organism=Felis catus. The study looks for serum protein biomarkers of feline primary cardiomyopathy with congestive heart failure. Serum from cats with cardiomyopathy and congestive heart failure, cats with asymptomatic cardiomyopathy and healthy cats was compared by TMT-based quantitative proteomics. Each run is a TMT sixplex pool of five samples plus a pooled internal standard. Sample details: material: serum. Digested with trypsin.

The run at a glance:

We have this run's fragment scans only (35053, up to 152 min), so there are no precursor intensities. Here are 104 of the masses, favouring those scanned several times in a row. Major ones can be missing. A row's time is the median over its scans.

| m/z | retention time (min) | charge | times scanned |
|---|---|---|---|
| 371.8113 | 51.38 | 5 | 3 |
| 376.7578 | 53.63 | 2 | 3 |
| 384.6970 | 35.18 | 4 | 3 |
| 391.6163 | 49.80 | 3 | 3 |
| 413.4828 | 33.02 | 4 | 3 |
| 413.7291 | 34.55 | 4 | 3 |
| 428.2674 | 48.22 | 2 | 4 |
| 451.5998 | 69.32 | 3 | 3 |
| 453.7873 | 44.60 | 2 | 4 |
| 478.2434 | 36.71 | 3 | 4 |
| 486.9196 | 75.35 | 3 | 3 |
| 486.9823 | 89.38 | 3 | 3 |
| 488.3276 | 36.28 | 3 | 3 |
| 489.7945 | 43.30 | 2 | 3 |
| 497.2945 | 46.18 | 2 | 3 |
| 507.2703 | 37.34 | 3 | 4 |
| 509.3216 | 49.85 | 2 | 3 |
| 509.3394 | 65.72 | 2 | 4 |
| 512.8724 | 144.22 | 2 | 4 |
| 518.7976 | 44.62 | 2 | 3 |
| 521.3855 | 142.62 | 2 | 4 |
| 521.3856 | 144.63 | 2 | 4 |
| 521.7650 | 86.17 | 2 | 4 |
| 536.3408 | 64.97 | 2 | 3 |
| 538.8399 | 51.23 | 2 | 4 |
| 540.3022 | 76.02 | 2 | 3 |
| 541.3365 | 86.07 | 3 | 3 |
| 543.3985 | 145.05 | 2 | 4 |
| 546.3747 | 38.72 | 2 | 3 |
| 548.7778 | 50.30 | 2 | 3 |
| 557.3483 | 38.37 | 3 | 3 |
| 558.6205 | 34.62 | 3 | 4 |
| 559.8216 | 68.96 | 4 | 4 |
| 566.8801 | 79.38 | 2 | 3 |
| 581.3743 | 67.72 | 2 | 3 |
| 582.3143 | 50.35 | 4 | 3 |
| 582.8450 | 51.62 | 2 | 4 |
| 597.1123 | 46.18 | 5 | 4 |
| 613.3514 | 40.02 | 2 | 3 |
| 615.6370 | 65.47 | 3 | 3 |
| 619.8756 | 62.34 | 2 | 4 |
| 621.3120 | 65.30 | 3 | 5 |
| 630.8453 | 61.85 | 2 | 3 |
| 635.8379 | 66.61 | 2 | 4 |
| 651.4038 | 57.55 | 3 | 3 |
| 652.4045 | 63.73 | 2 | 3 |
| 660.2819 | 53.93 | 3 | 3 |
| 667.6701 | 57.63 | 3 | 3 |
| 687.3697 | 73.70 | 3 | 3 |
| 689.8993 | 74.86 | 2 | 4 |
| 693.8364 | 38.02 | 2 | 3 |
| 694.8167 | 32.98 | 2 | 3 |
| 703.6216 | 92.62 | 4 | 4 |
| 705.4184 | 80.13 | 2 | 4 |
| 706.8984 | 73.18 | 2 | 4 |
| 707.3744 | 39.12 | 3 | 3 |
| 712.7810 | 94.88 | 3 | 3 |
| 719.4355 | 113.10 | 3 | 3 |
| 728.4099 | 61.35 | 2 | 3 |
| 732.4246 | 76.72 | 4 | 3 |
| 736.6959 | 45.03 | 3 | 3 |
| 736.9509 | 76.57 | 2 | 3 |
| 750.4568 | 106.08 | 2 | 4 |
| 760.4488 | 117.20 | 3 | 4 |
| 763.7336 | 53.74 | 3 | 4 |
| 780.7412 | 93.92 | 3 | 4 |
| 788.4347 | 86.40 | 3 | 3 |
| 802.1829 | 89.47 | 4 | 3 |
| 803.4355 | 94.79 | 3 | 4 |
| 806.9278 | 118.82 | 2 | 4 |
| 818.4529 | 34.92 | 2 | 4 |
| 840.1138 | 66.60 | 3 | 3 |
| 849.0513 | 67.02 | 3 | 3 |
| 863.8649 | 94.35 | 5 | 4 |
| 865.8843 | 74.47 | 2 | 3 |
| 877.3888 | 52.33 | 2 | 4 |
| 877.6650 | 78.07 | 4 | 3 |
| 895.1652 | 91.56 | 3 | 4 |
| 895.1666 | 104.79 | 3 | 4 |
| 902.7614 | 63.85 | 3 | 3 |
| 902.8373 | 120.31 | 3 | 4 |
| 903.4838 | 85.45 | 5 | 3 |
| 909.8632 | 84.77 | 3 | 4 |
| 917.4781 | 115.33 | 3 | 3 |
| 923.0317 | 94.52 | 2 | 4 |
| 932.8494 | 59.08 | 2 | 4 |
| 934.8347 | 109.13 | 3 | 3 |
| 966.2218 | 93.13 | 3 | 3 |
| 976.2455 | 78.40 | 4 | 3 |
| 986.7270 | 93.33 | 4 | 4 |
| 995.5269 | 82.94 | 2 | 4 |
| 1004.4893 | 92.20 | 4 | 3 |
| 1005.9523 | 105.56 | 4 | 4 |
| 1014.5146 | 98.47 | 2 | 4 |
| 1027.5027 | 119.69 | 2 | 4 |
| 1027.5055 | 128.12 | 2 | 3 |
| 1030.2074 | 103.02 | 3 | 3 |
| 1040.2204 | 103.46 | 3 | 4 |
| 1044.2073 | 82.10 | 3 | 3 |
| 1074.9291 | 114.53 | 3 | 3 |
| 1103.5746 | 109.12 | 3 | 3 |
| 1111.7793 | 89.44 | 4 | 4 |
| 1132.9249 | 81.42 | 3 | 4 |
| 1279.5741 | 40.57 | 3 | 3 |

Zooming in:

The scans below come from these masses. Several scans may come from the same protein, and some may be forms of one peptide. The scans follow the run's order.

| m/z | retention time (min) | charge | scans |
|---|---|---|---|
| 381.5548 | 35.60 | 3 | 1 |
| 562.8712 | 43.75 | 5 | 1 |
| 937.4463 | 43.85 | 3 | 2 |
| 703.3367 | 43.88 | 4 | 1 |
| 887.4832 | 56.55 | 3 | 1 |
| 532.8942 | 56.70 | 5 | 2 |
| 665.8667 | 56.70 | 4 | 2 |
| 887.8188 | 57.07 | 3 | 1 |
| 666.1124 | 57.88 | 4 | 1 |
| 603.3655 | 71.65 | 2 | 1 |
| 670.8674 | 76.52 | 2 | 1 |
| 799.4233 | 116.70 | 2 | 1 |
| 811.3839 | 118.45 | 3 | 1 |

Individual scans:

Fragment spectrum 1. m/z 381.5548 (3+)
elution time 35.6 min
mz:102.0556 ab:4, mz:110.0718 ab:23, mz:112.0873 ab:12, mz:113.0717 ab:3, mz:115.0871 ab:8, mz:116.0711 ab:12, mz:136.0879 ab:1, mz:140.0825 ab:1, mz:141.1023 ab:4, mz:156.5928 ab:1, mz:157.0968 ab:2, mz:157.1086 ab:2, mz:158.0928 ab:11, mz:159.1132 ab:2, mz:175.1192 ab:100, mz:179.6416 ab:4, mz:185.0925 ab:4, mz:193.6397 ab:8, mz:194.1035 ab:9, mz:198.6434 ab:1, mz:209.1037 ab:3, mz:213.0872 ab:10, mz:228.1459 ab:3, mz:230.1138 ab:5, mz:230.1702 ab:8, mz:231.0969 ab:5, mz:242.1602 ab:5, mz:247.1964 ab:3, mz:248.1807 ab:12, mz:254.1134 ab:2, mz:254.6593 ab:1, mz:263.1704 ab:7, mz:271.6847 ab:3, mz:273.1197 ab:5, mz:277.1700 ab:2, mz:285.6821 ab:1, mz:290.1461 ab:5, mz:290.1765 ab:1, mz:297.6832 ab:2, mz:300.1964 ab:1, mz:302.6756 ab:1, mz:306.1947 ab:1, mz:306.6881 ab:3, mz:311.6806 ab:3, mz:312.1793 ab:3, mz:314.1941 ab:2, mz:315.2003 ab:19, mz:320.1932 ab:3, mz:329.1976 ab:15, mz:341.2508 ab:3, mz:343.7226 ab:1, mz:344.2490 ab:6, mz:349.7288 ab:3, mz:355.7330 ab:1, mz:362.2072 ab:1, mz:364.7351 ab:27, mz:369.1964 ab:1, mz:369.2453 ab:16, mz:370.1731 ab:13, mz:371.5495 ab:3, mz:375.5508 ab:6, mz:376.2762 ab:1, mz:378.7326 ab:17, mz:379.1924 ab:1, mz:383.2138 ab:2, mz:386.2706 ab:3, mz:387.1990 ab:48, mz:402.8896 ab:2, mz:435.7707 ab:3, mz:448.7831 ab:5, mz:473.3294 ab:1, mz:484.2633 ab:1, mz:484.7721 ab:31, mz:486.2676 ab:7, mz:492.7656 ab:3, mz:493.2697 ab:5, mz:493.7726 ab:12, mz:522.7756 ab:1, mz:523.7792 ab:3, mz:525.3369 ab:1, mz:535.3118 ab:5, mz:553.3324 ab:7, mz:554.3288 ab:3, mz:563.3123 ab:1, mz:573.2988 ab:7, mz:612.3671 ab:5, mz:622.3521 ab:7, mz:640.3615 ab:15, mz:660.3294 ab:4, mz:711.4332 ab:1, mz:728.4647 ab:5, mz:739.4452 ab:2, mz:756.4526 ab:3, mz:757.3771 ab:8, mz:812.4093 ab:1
Identified fragments:
112.0873,Imm-R-NH3
157.0968,internal-PS-CO
157.1086,y1-H2O
158.0928,y1-NH3
175.1192,y1
185.0925,internal-PS
193.6397,b1++
194.1035,y3++
213.0872,internal-PD
230.1702,cleaved tag
273.1197,y2-NH3
277.1700,b3-NH3++
285.6821,b3++
290.1461,y2
320.1932,b4-H2O++
329.1976,b4++
370.1731,y3-NH3
375.5508,precursor-H2O+++
378.7326,b5++
379.1924,y7++
386.2706,b1
387.1990,y3
484.7721,b7++
486.2676,y4
553.3324,b3-NH3
573.2988,y5
640.3615,b4-NH3
660.3294,y6
728.4647,a5
756.4526,b5
757.3771,y7
Possible sequences:
- [TMT6plex]-RPSSVPDR (almost certain)
Protein: Ig lambda variable (A0A291NH82)

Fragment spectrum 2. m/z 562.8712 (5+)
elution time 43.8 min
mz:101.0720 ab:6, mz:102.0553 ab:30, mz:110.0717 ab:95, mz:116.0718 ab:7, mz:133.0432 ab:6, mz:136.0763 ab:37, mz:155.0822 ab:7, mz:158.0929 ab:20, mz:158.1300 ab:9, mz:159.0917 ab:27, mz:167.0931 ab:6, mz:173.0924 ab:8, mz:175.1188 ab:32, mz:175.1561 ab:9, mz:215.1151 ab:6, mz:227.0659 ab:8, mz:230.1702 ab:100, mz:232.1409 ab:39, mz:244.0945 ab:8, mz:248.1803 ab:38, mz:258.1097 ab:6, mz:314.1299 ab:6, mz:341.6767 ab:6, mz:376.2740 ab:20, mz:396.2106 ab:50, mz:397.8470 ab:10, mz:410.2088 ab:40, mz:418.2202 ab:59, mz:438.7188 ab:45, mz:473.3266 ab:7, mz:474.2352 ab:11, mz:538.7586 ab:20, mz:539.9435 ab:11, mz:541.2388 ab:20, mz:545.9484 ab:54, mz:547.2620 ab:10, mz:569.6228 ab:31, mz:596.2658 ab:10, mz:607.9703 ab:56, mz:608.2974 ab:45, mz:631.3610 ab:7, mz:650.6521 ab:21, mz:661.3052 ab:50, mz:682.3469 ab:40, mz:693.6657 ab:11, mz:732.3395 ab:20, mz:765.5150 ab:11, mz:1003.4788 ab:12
Identified fragments:
101.0720,Imm-Q
102.0553,Imm-E
110.0717,Imm-H
158.0929,y1-NH3
159.0917,Imm-W
175.1188,y1
215.1151,y2-NH3
230.1702,cleaved tag
232.1409,y2
244.0945,internal-DQ
258.1097,internal-QE
341.6767,b5++
397.8470,b10+++
410.2088,b6++
418.2202,y3
438.7188,b7++
474.2352,b8++
538.7586,b9++
545.9484,b12+++
547.2620,y4
569.6228,b13+++
596.2658,b10++
607.9703,b14+++
608.2974,b4-NH3
631.3610,internal-DSK[TMT6plex]A
650.6521,b15+++
661.3052,y5
682.3469,b5
693.6657,b16+++
732.3395,y6
Possible sequences:
- [TMT6plex]-HGNSGHGAEDSK[TMT6plex]ADQEANEWGR (almost certain)
Protein: Serum amyloid A protein (SAA, Q1T772)

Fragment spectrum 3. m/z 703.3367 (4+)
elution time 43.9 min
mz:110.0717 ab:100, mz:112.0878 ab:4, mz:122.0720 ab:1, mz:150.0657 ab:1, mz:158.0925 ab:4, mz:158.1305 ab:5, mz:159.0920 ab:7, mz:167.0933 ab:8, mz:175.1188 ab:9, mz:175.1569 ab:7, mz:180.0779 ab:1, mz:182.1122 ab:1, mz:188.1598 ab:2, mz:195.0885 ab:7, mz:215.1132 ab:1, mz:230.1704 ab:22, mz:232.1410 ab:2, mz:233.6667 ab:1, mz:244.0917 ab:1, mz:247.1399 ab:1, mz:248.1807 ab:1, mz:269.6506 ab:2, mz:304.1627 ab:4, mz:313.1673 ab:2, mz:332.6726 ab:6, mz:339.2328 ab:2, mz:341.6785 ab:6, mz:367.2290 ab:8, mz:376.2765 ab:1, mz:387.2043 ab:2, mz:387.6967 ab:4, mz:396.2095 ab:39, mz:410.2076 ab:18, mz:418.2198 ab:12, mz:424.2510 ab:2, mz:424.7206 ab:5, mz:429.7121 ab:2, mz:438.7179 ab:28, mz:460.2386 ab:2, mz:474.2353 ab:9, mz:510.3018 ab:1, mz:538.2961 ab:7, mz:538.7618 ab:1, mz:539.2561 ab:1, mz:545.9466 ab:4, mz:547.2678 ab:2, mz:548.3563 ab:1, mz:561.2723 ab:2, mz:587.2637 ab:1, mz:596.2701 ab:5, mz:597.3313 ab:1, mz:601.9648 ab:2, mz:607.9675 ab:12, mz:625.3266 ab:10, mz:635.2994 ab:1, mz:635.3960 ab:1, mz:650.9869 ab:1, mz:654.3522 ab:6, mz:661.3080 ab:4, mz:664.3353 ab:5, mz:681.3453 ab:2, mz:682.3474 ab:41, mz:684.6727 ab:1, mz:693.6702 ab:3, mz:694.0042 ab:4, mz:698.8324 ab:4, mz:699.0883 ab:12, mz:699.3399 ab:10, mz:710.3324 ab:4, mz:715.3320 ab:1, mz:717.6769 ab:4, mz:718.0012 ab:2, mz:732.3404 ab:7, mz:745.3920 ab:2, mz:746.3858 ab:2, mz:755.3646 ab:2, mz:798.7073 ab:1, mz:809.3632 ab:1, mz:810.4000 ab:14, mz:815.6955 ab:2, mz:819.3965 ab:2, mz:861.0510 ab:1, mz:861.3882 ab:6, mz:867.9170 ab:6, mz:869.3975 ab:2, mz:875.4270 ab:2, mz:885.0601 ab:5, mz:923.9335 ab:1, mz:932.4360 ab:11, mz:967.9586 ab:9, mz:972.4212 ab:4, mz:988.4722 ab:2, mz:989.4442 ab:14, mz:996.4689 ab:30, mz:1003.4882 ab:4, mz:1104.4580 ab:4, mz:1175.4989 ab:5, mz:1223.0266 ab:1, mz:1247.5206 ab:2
Same neutral mass as scan 2, in a different charge state and at about the same time. Recurring here: scan 2's b14+++, b16+++, y1, y2, y3, y4, y5 and y6.
Identified fragments:
110.0717,Imm-H
112.0878,Imm-R-NH3
158.0925,y1-NH3
159.0920,Imm-W
167.0933,internal-GH-CO
175.1188,y1
195.0885,internal-GH
215.1132,y2-NH3
230.1704,cleaved tag
232.1410,y2
244.0917,internal-DQ
269.6506,b3++
304.1627,b4-H2O++
313.1673,b4++
332.6726,b5-H2O++
339.2328,a1
341.6785,b5++
367.2290,b1
410.2076,b6++
418.2198,y3
424.2510,b2
429.7121,b7-H2O++
438.7179,b7++
474.2353,b8++
510.3018,a3
538.2961,b3
538.7618,b9++
545.9466,b12+++
547.2678,y4
587.2637,b10-H2O++
596.2701,b10++
597.3313,a4
607.9675,b14+++
625.3266,b4
654.3522,a5
661.3080,y5
664.3353,b5-H2O
682.3474,b5
693.6702,b16+++
694.0042,b16+++ isotope
698.8324,precursor-H2O++++
699.0883,precursor-NH3++++
699.3399,precursor-NH3++++ isotope
710.3324,y17+++
732.3404,y6
755.3646,b18+++
810.4000,y12++
819.3965,b6
861.3882,y7
867.9170,y13++
923.9335,y14-NH3++
932.4360,y14++
967.9586,y15++
972.4212,y8-NH3
989.4442,y8
996.4689,y16++
1104.4580,y9
1175.4989,y10
Possible sequences:
- [TMT6plex]-HGNSGHGAEDSK[TMT6plex]ADQEANEWGR (almost certain)
Protein: Serum amyloid A protein (SAA, Q1T772)

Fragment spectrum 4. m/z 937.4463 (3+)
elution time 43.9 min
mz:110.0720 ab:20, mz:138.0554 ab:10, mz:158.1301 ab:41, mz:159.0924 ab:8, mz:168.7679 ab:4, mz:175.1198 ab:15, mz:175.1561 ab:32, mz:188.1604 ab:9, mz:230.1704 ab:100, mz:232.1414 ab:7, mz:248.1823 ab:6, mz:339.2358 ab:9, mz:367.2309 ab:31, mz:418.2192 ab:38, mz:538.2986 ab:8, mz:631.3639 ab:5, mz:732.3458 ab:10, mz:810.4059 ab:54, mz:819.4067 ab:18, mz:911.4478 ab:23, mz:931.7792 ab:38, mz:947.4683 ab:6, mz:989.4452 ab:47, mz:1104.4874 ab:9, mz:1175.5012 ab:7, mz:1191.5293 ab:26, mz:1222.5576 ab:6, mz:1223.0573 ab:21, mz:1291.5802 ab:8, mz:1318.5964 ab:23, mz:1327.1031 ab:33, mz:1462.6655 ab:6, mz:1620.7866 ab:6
The same neutral mass as scan 3, in a different charge state and at about the same time. The peaks in common include that scan's b6, y1, y2, y3, y6, y8, y10 and y12++.
Identified fragments:
110.0720,Imm-H
159.0924,Imm-W
175.1198,y1
230.1704,cleaved tag
232.1414,y2
339.2358,a1
367.2309,b1
418.2192,y3
538.2986,b3
631.3639,internal-DSK[TMT6plex]A
732.3458,y6
810.4059,y12++
819.4067,b6
911.4478,b14++
931.7792,precursor-NH3+++
947.4683,b8
989.4452,y8
1104.4874,y9
1175.5012,y10
1191.5293,b10
1222.5576,y21++
Possible sequences:
- [TMT6plex]-HGNSGHGAEDSK[TMT6plex]ADQEANEWGR (almost certain)
Protein: Serum amyloid A protein (SAA, Q1T772)

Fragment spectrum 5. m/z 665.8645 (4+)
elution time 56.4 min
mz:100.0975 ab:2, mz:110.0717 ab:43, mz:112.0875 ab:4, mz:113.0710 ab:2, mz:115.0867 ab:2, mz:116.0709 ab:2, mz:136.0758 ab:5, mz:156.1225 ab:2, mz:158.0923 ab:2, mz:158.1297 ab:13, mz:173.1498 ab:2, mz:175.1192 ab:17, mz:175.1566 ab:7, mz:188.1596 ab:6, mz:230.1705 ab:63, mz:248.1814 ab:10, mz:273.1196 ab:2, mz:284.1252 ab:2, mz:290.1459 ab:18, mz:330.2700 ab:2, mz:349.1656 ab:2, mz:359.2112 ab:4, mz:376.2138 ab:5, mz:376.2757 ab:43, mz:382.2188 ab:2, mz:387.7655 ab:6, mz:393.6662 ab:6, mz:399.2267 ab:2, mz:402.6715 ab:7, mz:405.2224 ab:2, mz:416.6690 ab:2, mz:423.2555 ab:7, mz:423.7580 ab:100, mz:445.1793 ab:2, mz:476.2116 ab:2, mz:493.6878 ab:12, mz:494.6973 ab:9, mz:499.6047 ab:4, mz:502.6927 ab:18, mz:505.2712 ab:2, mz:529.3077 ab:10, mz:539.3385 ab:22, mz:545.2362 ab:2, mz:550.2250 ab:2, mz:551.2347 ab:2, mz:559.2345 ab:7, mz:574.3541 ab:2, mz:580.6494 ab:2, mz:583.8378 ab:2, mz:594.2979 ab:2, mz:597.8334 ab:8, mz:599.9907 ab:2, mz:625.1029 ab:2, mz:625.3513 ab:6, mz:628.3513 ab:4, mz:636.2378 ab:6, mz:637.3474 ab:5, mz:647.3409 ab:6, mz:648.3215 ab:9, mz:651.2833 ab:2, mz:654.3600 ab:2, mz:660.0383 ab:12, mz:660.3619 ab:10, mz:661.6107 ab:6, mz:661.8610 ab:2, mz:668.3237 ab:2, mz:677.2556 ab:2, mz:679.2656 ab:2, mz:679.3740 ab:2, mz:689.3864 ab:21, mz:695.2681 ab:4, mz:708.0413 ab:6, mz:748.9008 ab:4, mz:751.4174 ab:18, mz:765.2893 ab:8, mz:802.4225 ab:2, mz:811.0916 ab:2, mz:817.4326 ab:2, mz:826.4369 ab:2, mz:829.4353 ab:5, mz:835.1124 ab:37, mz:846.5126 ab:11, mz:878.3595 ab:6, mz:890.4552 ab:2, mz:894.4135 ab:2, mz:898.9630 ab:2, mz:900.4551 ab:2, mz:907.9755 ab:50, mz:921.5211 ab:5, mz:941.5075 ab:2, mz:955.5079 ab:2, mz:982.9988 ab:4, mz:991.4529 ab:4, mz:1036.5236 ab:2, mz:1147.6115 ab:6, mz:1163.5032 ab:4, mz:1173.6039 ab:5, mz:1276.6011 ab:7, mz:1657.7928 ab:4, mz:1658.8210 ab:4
Identified fragments:
110.0717,Imm-H
112.0875,Imm-R-NH3
136.0758,Imm-Y
230.1705,cleaved tag
284.1252,internal-PEG
376.2138,y4++
423.7580,b4++
505.2712,b9+++
529.3077,b6++
539.3385,y2
580.6494,b11+++
597.8334,b7++
637.3474,b13+++
654.3600,y3
661.6107,precursor-NH3++++
661.8610,precursor-NH3++++ isotope
668.3237,internal-PNHYR
679.3740,b8++
708.0413,b15+++
748.9008,b9-NH3++
751.4174,y4
802.4225,y11++
846.5126,b4
890.4552,b12-NH3++
898.9630,b12++
907.9755,y13++
921.5211,y6
955.5079,b13++
1147.6115,y8
Possible sequences:
- [TMT6plex]-SGK[TMT6plex]DPNHYRPEGLPDK[TMT6plex]Y (almost certain)
Protein: Serum amyloid A protein (SAA, Q1T772)

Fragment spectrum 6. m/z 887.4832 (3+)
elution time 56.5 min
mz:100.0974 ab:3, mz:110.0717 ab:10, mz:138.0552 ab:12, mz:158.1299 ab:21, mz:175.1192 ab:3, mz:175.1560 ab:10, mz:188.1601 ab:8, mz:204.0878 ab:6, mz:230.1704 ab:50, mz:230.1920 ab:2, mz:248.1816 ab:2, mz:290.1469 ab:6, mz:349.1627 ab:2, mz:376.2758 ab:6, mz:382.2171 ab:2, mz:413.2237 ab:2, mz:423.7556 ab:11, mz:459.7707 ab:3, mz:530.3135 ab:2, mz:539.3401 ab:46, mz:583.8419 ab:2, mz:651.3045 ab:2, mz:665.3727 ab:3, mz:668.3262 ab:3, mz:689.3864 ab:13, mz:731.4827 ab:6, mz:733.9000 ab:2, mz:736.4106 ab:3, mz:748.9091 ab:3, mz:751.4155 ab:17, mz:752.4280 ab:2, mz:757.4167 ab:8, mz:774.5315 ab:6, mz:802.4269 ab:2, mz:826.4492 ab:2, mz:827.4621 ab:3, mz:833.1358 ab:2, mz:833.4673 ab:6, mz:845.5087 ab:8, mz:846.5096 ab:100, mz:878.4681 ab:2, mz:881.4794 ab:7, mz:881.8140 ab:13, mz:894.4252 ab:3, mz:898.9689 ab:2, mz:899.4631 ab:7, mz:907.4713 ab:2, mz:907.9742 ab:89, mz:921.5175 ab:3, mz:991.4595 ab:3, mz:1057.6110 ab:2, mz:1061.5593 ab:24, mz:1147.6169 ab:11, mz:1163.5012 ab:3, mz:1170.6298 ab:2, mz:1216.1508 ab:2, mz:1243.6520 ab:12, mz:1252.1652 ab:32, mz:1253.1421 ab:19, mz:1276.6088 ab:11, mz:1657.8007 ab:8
Same neutral mass as scan 5, at another charge and at about the same time. Recurring here: scan 5's b4++, b12++, y2, y4, y6, y8, y11++ and y13++.
Identified fragments:
110.0717,Imm-H
230.1704,cleaved tag
349.1627,internal-PNH
423.7556,b4++
530.3135,internal-GK[TMT6plex]D
539.3401,y2
668.3262,internal-PNHYR
731.4827,b3
733.9000,y10++
748.9091,b9-NH3++
751.4155,y4
757.4167,b9++
802.4269,y11++
846.5096,b4
881.4794,precursor-H2O+++
881.8140,precursor-NH3+++
898.9689,b12++
899.4631,y13-NH3++
907.9742,y13++
921.5175,y6
1057.6110,b6
1061.5593,b15++
1147.6169,y8
Possible sequences:
- [TMT6plex]-SGK[TMT6plex]DPNHYRPEGLPDK[TMT6plex]Y (almost certain)
Protein: Serum amyloid A protein (SAA, Q1T772)

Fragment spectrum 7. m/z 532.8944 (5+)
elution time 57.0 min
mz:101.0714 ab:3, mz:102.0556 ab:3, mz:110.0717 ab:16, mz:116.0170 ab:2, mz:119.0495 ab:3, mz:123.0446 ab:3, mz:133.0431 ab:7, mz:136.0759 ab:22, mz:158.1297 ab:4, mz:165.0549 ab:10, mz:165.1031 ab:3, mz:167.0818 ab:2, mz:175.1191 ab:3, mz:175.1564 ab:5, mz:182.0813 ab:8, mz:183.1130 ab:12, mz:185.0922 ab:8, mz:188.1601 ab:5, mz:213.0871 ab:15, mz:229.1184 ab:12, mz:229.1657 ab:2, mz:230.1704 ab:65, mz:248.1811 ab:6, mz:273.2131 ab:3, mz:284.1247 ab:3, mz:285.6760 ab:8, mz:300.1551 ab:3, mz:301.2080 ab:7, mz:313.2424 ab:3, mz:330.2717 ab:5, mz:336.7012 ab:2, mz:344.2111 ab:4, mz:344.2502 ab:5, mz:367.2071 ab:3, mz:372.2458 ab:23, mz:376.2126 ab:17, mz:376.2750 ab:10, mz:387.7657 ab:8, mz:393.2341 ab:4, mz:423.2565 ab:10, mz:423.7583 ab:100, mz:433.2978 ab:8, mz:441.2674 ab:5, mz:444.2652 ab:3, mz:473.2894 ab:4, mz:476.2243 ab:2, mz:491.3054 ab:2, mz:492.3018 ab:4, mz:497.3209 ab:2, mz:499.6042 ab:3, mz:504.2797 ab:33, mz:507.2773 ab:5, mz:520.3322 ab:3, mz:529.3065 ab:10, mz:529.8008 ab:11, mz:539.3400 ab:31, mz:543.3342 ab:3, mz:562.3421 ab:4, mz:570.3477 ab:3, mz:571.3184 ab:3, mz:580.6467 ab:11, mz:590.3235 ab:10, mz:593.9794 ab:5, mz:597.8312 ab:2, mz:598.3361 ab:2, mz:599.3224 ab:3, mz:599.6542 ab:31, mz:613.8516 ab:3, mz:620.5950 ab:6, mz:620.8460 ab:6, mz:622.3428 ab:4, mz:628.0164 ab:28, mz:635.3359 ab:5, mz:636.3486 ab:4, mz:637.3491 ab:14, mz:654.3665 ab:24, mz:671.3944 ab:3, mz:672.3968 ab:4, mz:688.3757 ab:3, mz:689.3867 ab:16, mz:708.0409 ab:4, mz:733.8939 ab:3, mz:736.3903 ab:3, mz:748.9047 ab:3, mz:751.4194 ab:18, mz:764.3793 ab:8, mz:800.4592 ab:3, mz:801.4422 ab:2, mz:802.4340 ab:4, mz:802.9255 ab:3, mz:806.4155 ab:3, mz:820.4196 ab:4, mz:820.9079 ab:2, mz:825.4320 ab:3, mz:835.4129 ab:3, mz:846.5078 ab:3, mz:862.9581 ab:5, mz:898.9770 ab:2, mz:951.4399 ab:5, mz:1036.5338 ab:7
The same neutral mass as scan 5, at another charge. Shared peaks include that scan's b11+++, b12++, b13+++, b15+++, y2, y3, y4 and y4++.
Identified fragments:
102.0556,Imm-E
110.0717,Imm-H
136.0759,Imm-Y
182.0813,y1
230.1704,cleaved tag
284.1247,internal-PEG
300.1551,internal-EGL
367.2071,y4-H2O++
376.2126,y4++
423.7583,b4++
529.3065,b6++
539.3400,y2
570.3477,internal-K[TMT6plex]DP
580.6467,b11+++
597.8312,b7++
598.3361,b7++ isotope
599.6542,b12+++
637.3491,b13+++
654.3665,y3
708.0409,b15+++
733.8939,y10++
748.9047,b9-NH3++
751.4194,y4
846.5078,b4
898.9770,b12++
Possible sequences:
- [TMT6plex]-SGK[TMT6plex]DPNHYRPEGLPDK[TMT6plex]Y (almost certain)
Protein: Serum amyloid A protein (SAA, Q1T772)

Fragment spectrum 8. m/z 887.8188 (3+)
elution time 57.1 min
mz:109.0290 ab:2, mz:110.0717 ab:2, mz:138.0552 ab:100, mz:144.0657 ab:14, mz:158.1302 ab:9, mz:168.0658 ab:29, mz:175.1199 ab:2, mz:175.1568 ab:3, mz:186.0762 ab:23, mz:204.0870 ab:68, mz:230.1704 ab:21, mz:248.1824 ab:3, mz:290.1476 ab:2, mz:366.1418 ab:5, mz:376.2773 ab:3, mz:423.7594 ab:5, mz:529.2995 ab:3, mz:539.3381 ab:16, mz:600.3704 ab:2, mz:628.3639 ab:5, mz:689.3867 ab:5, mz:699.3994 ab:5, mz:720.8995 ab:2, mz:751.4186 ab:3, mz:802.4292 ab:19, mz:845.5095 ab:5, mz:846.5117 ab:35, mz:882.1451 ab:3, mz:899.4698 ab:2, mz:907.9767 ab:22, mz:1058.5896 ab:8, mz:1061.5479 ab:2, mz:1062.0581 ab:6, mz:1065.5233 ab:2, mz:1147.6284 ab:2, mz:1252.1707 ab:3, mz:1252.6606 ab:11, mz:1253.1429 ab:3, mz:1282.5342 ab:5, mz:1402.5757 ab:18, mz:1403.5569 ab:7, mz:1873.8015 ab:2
Identified fragments:
110.0717,Imm-H
230.1704,cleaved tag
423.7594,b4++
539.3381,y2
751.4186,y4
802.4292,y11++
846.5117,b4
882.1451,precursor-NH3+++
899.4698,b12++
1058.5896,b6
1062.0581,b15++
1147.6284,y8
Possible sequences:
- [TMT6plex]-SGK[TMT6plex]DPN[Deamidated]HYRPEGLPDK[TMT6plex]Y (about even)
- [TMT6plex]-SGK[TMT6plex]DPNHYRPEGLPDK[TMT6plex]Y picked at isotope +1 (less likely)
The 1 Da shift has two readings: isotope or deamidation.
Protein: Serum amyloid A protein (SAA, Q1T772), if the peptide is right

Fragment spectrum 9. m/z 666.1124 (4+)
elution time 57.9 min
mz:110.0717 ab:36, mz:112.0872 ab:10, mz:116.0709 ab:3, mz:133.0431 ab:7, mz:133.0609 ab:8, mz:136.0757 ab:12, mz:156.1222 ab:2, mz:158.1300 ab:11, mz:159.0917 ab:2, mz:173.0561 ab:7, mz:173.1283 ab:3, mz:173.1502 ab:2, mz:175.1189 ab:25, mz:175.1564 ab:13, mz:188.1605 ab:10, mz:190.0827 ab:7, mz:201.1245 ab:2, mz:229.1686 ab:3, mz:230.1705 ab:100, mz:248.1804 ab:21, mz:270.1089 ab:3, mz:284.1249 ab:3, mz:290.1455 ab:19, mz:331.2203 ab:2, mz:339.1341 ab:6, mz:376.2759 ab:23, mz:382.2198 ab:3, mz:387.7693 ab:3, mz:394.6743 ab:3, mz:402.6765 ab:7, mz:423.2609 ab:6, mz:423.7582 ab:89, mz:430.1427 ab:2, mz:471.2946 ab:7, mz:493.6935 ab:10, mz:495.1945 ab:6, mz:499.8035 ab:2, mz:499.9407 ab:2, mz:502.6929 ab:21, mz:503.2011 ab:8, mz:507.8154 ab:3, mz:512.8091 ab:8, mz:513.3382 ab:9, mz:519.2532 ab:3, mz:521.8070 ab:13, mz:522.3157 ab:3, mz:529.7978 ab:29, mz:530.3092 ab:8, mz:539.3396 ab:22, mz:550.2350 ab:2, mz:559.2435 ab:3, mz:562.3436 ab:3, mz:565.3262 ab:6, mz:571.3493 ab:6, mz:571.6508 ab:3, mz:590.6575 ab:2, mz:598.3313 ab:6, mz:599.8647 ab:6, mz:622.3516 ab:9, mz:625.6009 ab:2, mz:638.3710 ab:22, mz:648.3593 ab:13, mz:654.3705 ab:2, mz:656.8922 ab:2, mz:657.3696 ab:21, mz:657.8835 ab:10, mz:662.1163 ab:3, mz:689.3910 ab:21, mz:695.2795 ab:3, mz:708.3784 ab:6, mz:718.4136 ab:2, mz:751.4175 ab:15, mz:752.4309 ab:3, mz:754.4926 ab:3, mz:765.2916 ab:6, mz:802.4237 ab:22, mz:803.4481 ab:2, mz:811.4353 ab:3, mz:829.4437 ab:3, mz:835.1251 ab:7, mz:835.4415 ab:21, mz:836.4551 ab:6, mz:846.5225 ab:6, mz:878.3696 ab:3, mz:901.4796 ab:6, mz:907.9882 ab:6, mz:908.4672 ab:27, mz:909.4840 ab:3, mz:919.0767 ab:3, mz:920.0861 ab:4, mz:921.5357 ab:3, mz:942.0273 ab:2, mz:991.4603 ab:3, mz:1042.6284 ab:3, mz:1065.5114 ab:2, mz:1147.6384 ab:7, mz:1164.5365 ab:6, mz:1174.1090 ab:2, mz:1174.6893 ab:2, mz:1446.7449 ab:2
Relative to scan 7, this peptide measures about 0.98 Da heavier. Recurring here: that scan's b4, b4++, y2, y3 and y4. Moved by the same mass, divided by the ion's charge: scan 7's b6++ to 529.7978, b7++ to 598.3313, b15+++ to 708.3784.
Identified fragments:
110.0717,Imm-H
112.0872,Imm-R-NH3
136.0757,Imm-Y
230.1705,cleaved tag
284.1249,internal-PEG
423.7582,b4++
522.3157,y2-NH3
529.7978,b6++
539.3396,y2
598.3313,b7++
654.3705,y3
708.3784,b15+++
751.4175,y4
802.4237,y11++
846.5225,b4
908.4672,y13++
921.5357,y6
1147.6384,y8
Possible sequences:
- [TMT6plex]-SGK[TMT6plex]DPN[Deamidated]HYRPEGLPDK[TMT6plex]Y (almost certain)
Protein: Serum amyloid A protein (SAA, Q1T772)

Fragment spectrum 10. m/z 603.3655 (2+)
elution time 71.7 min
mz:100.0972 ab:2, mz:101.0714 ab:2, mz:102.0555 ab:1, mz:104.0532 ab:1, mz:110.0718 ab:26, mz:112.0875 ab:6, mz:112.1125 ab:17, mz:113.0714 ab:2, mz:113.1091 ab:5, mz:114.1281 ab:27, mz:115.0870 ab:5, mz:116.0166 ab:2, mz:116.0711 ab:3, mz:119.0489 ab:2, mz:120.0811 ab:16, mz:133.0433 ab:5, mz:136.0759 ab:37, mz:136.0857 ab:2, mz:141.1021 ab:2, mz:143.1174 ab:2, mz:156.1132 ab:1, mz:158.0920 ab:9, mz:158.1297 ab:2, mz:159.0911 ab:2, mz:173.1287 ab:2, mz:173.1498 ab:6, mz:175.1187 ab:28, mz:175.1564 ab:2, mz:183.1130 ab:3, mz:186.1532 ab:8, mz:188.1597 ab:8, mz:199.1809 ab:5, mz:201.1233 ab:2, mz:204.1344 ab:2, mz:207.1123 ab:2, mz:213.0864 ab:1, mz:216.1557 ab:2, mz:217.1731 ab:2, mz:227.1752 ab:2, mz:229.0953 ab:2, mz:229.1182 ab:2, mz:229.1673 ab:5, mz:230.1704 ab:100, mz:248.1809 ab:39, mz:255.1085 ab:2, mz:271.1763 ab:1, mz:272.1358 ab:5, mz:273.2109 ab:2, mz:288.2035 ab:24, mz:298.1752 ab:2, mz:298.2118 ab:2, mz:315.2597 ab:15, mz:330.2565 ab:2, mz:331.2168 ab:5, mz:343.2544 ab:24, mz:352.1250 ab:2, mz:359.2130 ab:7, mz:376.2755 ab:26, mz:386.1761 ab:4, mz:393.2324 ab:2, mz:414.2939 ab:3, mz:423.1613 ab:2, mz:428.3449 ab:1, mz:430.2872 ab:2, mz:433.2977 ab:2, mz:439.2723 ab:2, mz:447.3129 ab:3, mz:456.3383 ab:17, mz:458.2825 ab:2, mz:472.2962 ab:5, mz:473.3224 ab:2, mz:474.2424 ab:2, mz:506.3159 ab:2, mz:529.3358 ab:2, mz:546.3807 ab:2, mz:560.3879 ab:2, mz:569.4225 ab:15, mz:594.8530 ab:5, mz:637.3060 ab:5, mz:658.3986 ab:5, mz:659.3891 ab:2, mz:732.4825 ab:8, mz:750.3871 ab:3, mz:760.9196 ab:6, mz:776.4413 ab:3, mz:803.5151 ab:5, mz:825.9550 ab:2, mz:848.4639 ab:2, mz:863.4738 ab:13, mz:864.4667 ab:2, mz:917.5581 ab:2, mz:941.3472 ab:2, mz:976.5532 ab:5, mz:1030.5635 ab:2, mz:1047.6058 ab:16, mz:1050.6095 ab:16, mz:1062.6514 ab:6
Identified fragments:
112.0875,Imm-R-NH3
136.0759,Imm-Y
158.0920,y1-NH3
175.1187,y1
230.1704,cleaved tag
272.1358,y2-NH3
315.2597,a1
343.2544,b1
386.1761,y3-NH3
428.3449,a2
456.3383,b2
474.2424,y4
569.4225,b3
594.8530,precursor-NH3++
637.3060,y5
732.4825,b4
750.3871,y6
803.5151,b5
863.4738,y7
917.5581,b6
Possible sequences:
- [TMT6plex]-LLIYANNR (almost certain)
Protein: Ig lambda variable (A0A291NH82)

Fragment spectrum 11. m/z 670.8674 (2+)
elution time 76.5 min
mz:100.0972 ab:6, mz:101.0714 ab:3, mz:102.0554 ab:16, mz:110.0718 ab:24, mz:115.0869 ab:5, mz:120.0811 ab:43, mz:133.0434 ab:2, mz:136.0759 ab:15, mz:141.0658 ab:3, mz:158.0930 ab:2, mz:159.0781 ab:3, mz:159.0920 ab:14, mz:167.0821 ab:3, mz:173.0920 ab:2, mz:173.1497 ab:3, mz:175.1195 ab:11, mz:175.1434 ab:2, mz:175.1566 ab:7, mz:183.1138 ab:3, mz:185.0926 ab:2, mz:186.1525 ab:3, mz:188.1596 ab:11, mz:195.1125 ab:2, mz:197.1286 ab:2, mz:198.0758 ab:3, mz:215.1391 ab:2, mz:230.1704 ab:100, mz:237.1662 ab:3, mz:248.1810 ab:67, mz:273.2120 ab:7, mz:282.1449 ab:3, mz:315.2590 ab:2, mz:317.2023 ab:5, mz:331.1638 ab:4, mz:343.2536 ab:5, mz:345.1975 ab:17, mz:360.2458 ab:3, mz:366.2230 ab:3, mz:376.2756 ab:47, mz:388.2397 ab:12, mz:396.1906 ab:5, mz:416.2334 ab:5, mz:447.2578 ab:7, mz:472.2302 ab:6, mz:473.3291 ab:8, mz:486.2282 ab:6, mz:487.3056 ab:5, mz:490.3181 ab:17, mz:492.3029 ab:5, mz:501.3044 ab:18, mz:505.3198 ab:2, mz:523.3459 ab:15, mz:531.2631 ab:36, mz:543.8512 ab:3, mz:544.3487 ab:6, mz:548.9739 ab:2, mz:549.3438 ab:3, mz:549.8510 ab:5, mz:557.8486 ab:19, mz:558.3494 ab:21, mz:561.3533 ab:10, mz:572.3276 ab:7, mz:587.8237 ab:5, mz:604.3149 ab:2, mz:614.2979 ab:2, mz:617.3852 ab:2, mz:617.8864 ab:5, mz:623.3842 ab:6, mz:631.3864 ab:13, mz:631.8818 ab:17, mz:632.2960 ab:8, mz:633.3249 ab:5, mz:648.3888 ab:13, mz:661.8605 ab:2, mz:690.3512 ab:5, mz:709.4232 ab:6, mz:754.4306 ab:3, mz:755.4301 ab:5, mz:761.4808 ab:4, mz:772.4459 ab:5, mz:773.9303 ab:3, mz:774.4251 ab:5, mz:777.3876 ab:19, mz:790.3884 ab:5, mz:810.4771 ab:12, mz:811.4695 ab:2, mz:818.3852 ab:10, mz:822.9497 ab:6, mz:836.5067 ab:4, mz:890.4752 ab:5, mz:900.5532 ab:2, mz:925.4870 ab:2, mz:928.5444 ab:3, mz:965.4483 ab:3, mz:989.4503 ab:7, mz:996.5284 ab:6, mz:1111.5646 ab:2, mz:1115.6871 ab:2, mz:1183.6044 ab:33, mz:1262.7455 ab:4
Identified fragments:
120.0811,Imm-F
159.0920,Imm-W
230.1704,cleaved tag
317.2023,a1
345.1975,b1
376.2756,y1
388.2397,a2
416.2334,b2
523.3459,y2
531.2631,b3
614.2979,b4-H2O
661.8605,precursor-H2O++
709.4232,y3
790.3884,a5
810.4771,y4
818.3852,b5
925.4870,y5
965.4483,b6
996.5284,y6
Possible sequences:
- [TMT6plex]-DADTWFK[TMT6plex] (almost certain)
Protein: Protein S100 (S100A8, A0ABI7WQM1)

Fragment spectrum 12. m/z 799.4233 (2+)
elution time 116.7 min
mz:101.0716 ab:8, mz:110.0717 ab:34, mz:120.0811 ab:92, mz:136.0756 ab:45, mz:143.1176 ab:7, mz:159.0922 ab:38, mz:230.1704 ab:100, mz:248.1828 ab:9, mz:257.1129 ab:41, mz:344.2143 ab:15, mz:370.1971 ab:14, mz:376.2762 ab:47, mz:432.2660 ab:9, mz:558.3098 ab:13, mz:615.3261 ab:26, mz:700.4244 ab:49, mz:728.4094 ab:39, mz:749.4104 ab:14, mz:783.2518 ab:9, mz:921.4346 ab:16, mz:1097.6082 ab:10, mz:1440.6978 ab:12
Identified fragments: none
Possible sequences: unidentified

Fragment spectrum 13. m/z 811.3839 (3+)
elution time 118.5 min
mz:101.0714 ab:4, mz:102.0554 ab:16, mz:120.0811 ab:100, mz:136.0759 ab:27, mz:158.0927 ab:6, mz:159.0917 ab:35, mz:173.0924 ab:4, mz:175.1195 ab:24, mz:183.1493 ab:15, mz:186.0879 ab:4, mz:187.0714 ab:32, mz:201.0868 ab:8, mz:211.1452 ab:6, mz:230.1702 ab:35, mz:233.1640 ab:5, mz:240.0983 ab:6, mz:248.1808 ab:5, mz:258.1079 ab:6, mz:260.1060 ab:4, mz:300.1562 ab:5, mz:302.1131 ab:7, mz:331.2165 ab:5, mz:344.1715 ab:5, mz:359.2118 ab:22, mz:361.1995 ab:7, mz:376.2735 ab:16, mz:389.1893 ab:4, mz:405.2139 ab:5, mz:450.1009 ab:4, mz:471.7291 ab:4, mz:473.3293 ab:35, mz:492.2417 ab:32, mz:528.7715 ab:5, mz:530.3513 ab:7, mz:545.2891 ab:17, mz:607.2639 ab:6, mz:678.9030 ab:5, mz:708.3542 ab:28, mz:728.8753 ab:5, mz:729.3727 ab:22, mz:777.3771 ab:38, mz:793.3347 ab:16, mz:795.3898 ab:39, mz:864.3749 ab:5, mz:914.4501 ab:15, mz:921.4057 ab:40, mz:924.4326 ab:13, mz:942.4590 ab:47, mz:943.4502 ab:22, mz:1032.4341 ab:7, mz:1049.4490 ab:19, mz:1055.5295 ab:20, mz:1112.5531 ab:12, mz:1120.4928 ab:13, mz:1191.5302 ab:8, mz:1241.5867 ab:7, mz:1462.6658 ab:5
Identified fragments:
101.0714,Imm-Q
102.0554,Imm-E
120.0811,Imm-F
136.0759,Imm-Y
158.0927,y1-NH3
159.0917,Imm-W
173.0924,internal-EA-CO
175.1195,y1
186.0879,internal-QG
187.0714,internal-GE
201.0868,internal-EA
230.1702,cleaved tag
240.0983,internal-GEA-H2O
258.1079,internal-GEA
300.1562,internal-LGE
302.1131,internal-WD
331.2165,a1
344.1715,y2-NH3
359.2118,b1
361.1995,y2
405.2139,internal-SFLG
492.2417,y3
545.2891,b2
607.2639,y4
708.3542,b3
777.3771,b4-H2O
793.3347,y5
795.3898,b4
864.3749,y6
921.4057,y7
924.4326,b5-H2O
942.4590,b5
1032.4341,y8-NH3
1049.4490,y8
1055.5295,b6
1112.5531,b7
1120.4928,y9
1191.5302,y10
1241.5867,b8
Possible sequences:
- [TMT6plex]-EWYSFLGEAAQGAWDMWR (almost certain)
Protein: Serum amyloid A protein (SAA, Q1T772)

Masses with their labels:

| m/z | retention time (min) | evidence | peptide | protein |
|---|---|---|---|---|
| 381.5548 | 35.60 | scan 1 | [TMT6plex]-RPSSVPDR | Ig lambda variable (A0A291NH82) |
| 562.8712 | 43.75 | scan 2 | [TMT6plex]-HGNSGHGAEDSK[TMT6plex]ADQEANEWGR | SAA |
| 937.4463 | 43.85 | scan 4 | [TMT6plex]-HGNSGHGAEDSK[TMT6plex]ADQEANEWGR | SAA |
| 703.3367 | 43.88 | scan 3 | [TMT6plex]-HGNSGHGAEDSK[TMT6plex]ADQEANEWGR | SAA |
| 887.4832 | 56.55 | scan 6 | [TMT6plex]-SGK[TMT6plex]DPNHYRPEGLPDK[TMT6plex]Y | SAA |
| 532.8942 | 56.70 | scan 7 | [TMT6plex]-SGK[TMT6plex]DPNHYRPEGLPDK[TMT6plex]Y | SAA |
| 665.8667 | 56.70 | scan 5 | [TMT6plex]-SGK[TMT6plex]DPNHYRPEGLPDK[TMT6plex]Y | SAA |
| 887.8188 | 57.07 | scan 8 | [TMT6plex]-SGK[TMT6plex]DPN[Deamidated]HYRPEGLPDK[TMT6plex]Y (only a guess) | SAA, if the peptide is right |
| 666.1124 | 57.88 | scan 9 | [TMT6plex]-SGK[TMT6plex]DPN[Deamidated]HYRPEGLPDK[TMT6plex]Y | SAA |
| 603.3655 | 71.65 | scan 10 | [TMT6plex]-LLIYANNR | Ig lambda variable (A0A291NH82) |
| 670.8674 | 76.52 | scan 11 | [TMT6plex]-DADTWFK[TMT6plex] | S100A8 |
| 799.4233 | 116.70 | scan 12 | unassigned | - |
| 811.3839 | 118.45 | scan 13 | [TMT6plex]-EWYSFLGEAAQGAWDMWR | SAA |

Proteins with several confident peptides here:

- Scans 1 and 10: 2 peptides of Ig lambda variable (A0A291NH82). These scans cover residues 66-81 of its 191 residues.
- Scans 2, 3, 4, 5, 6, 7, 9 and 13: 3 peptides of Serum amyloid A protein (SAA, Q1T772). These scans cover residues 19-36 and 91-129 of its 129 residues. Scan 8 may belong here too.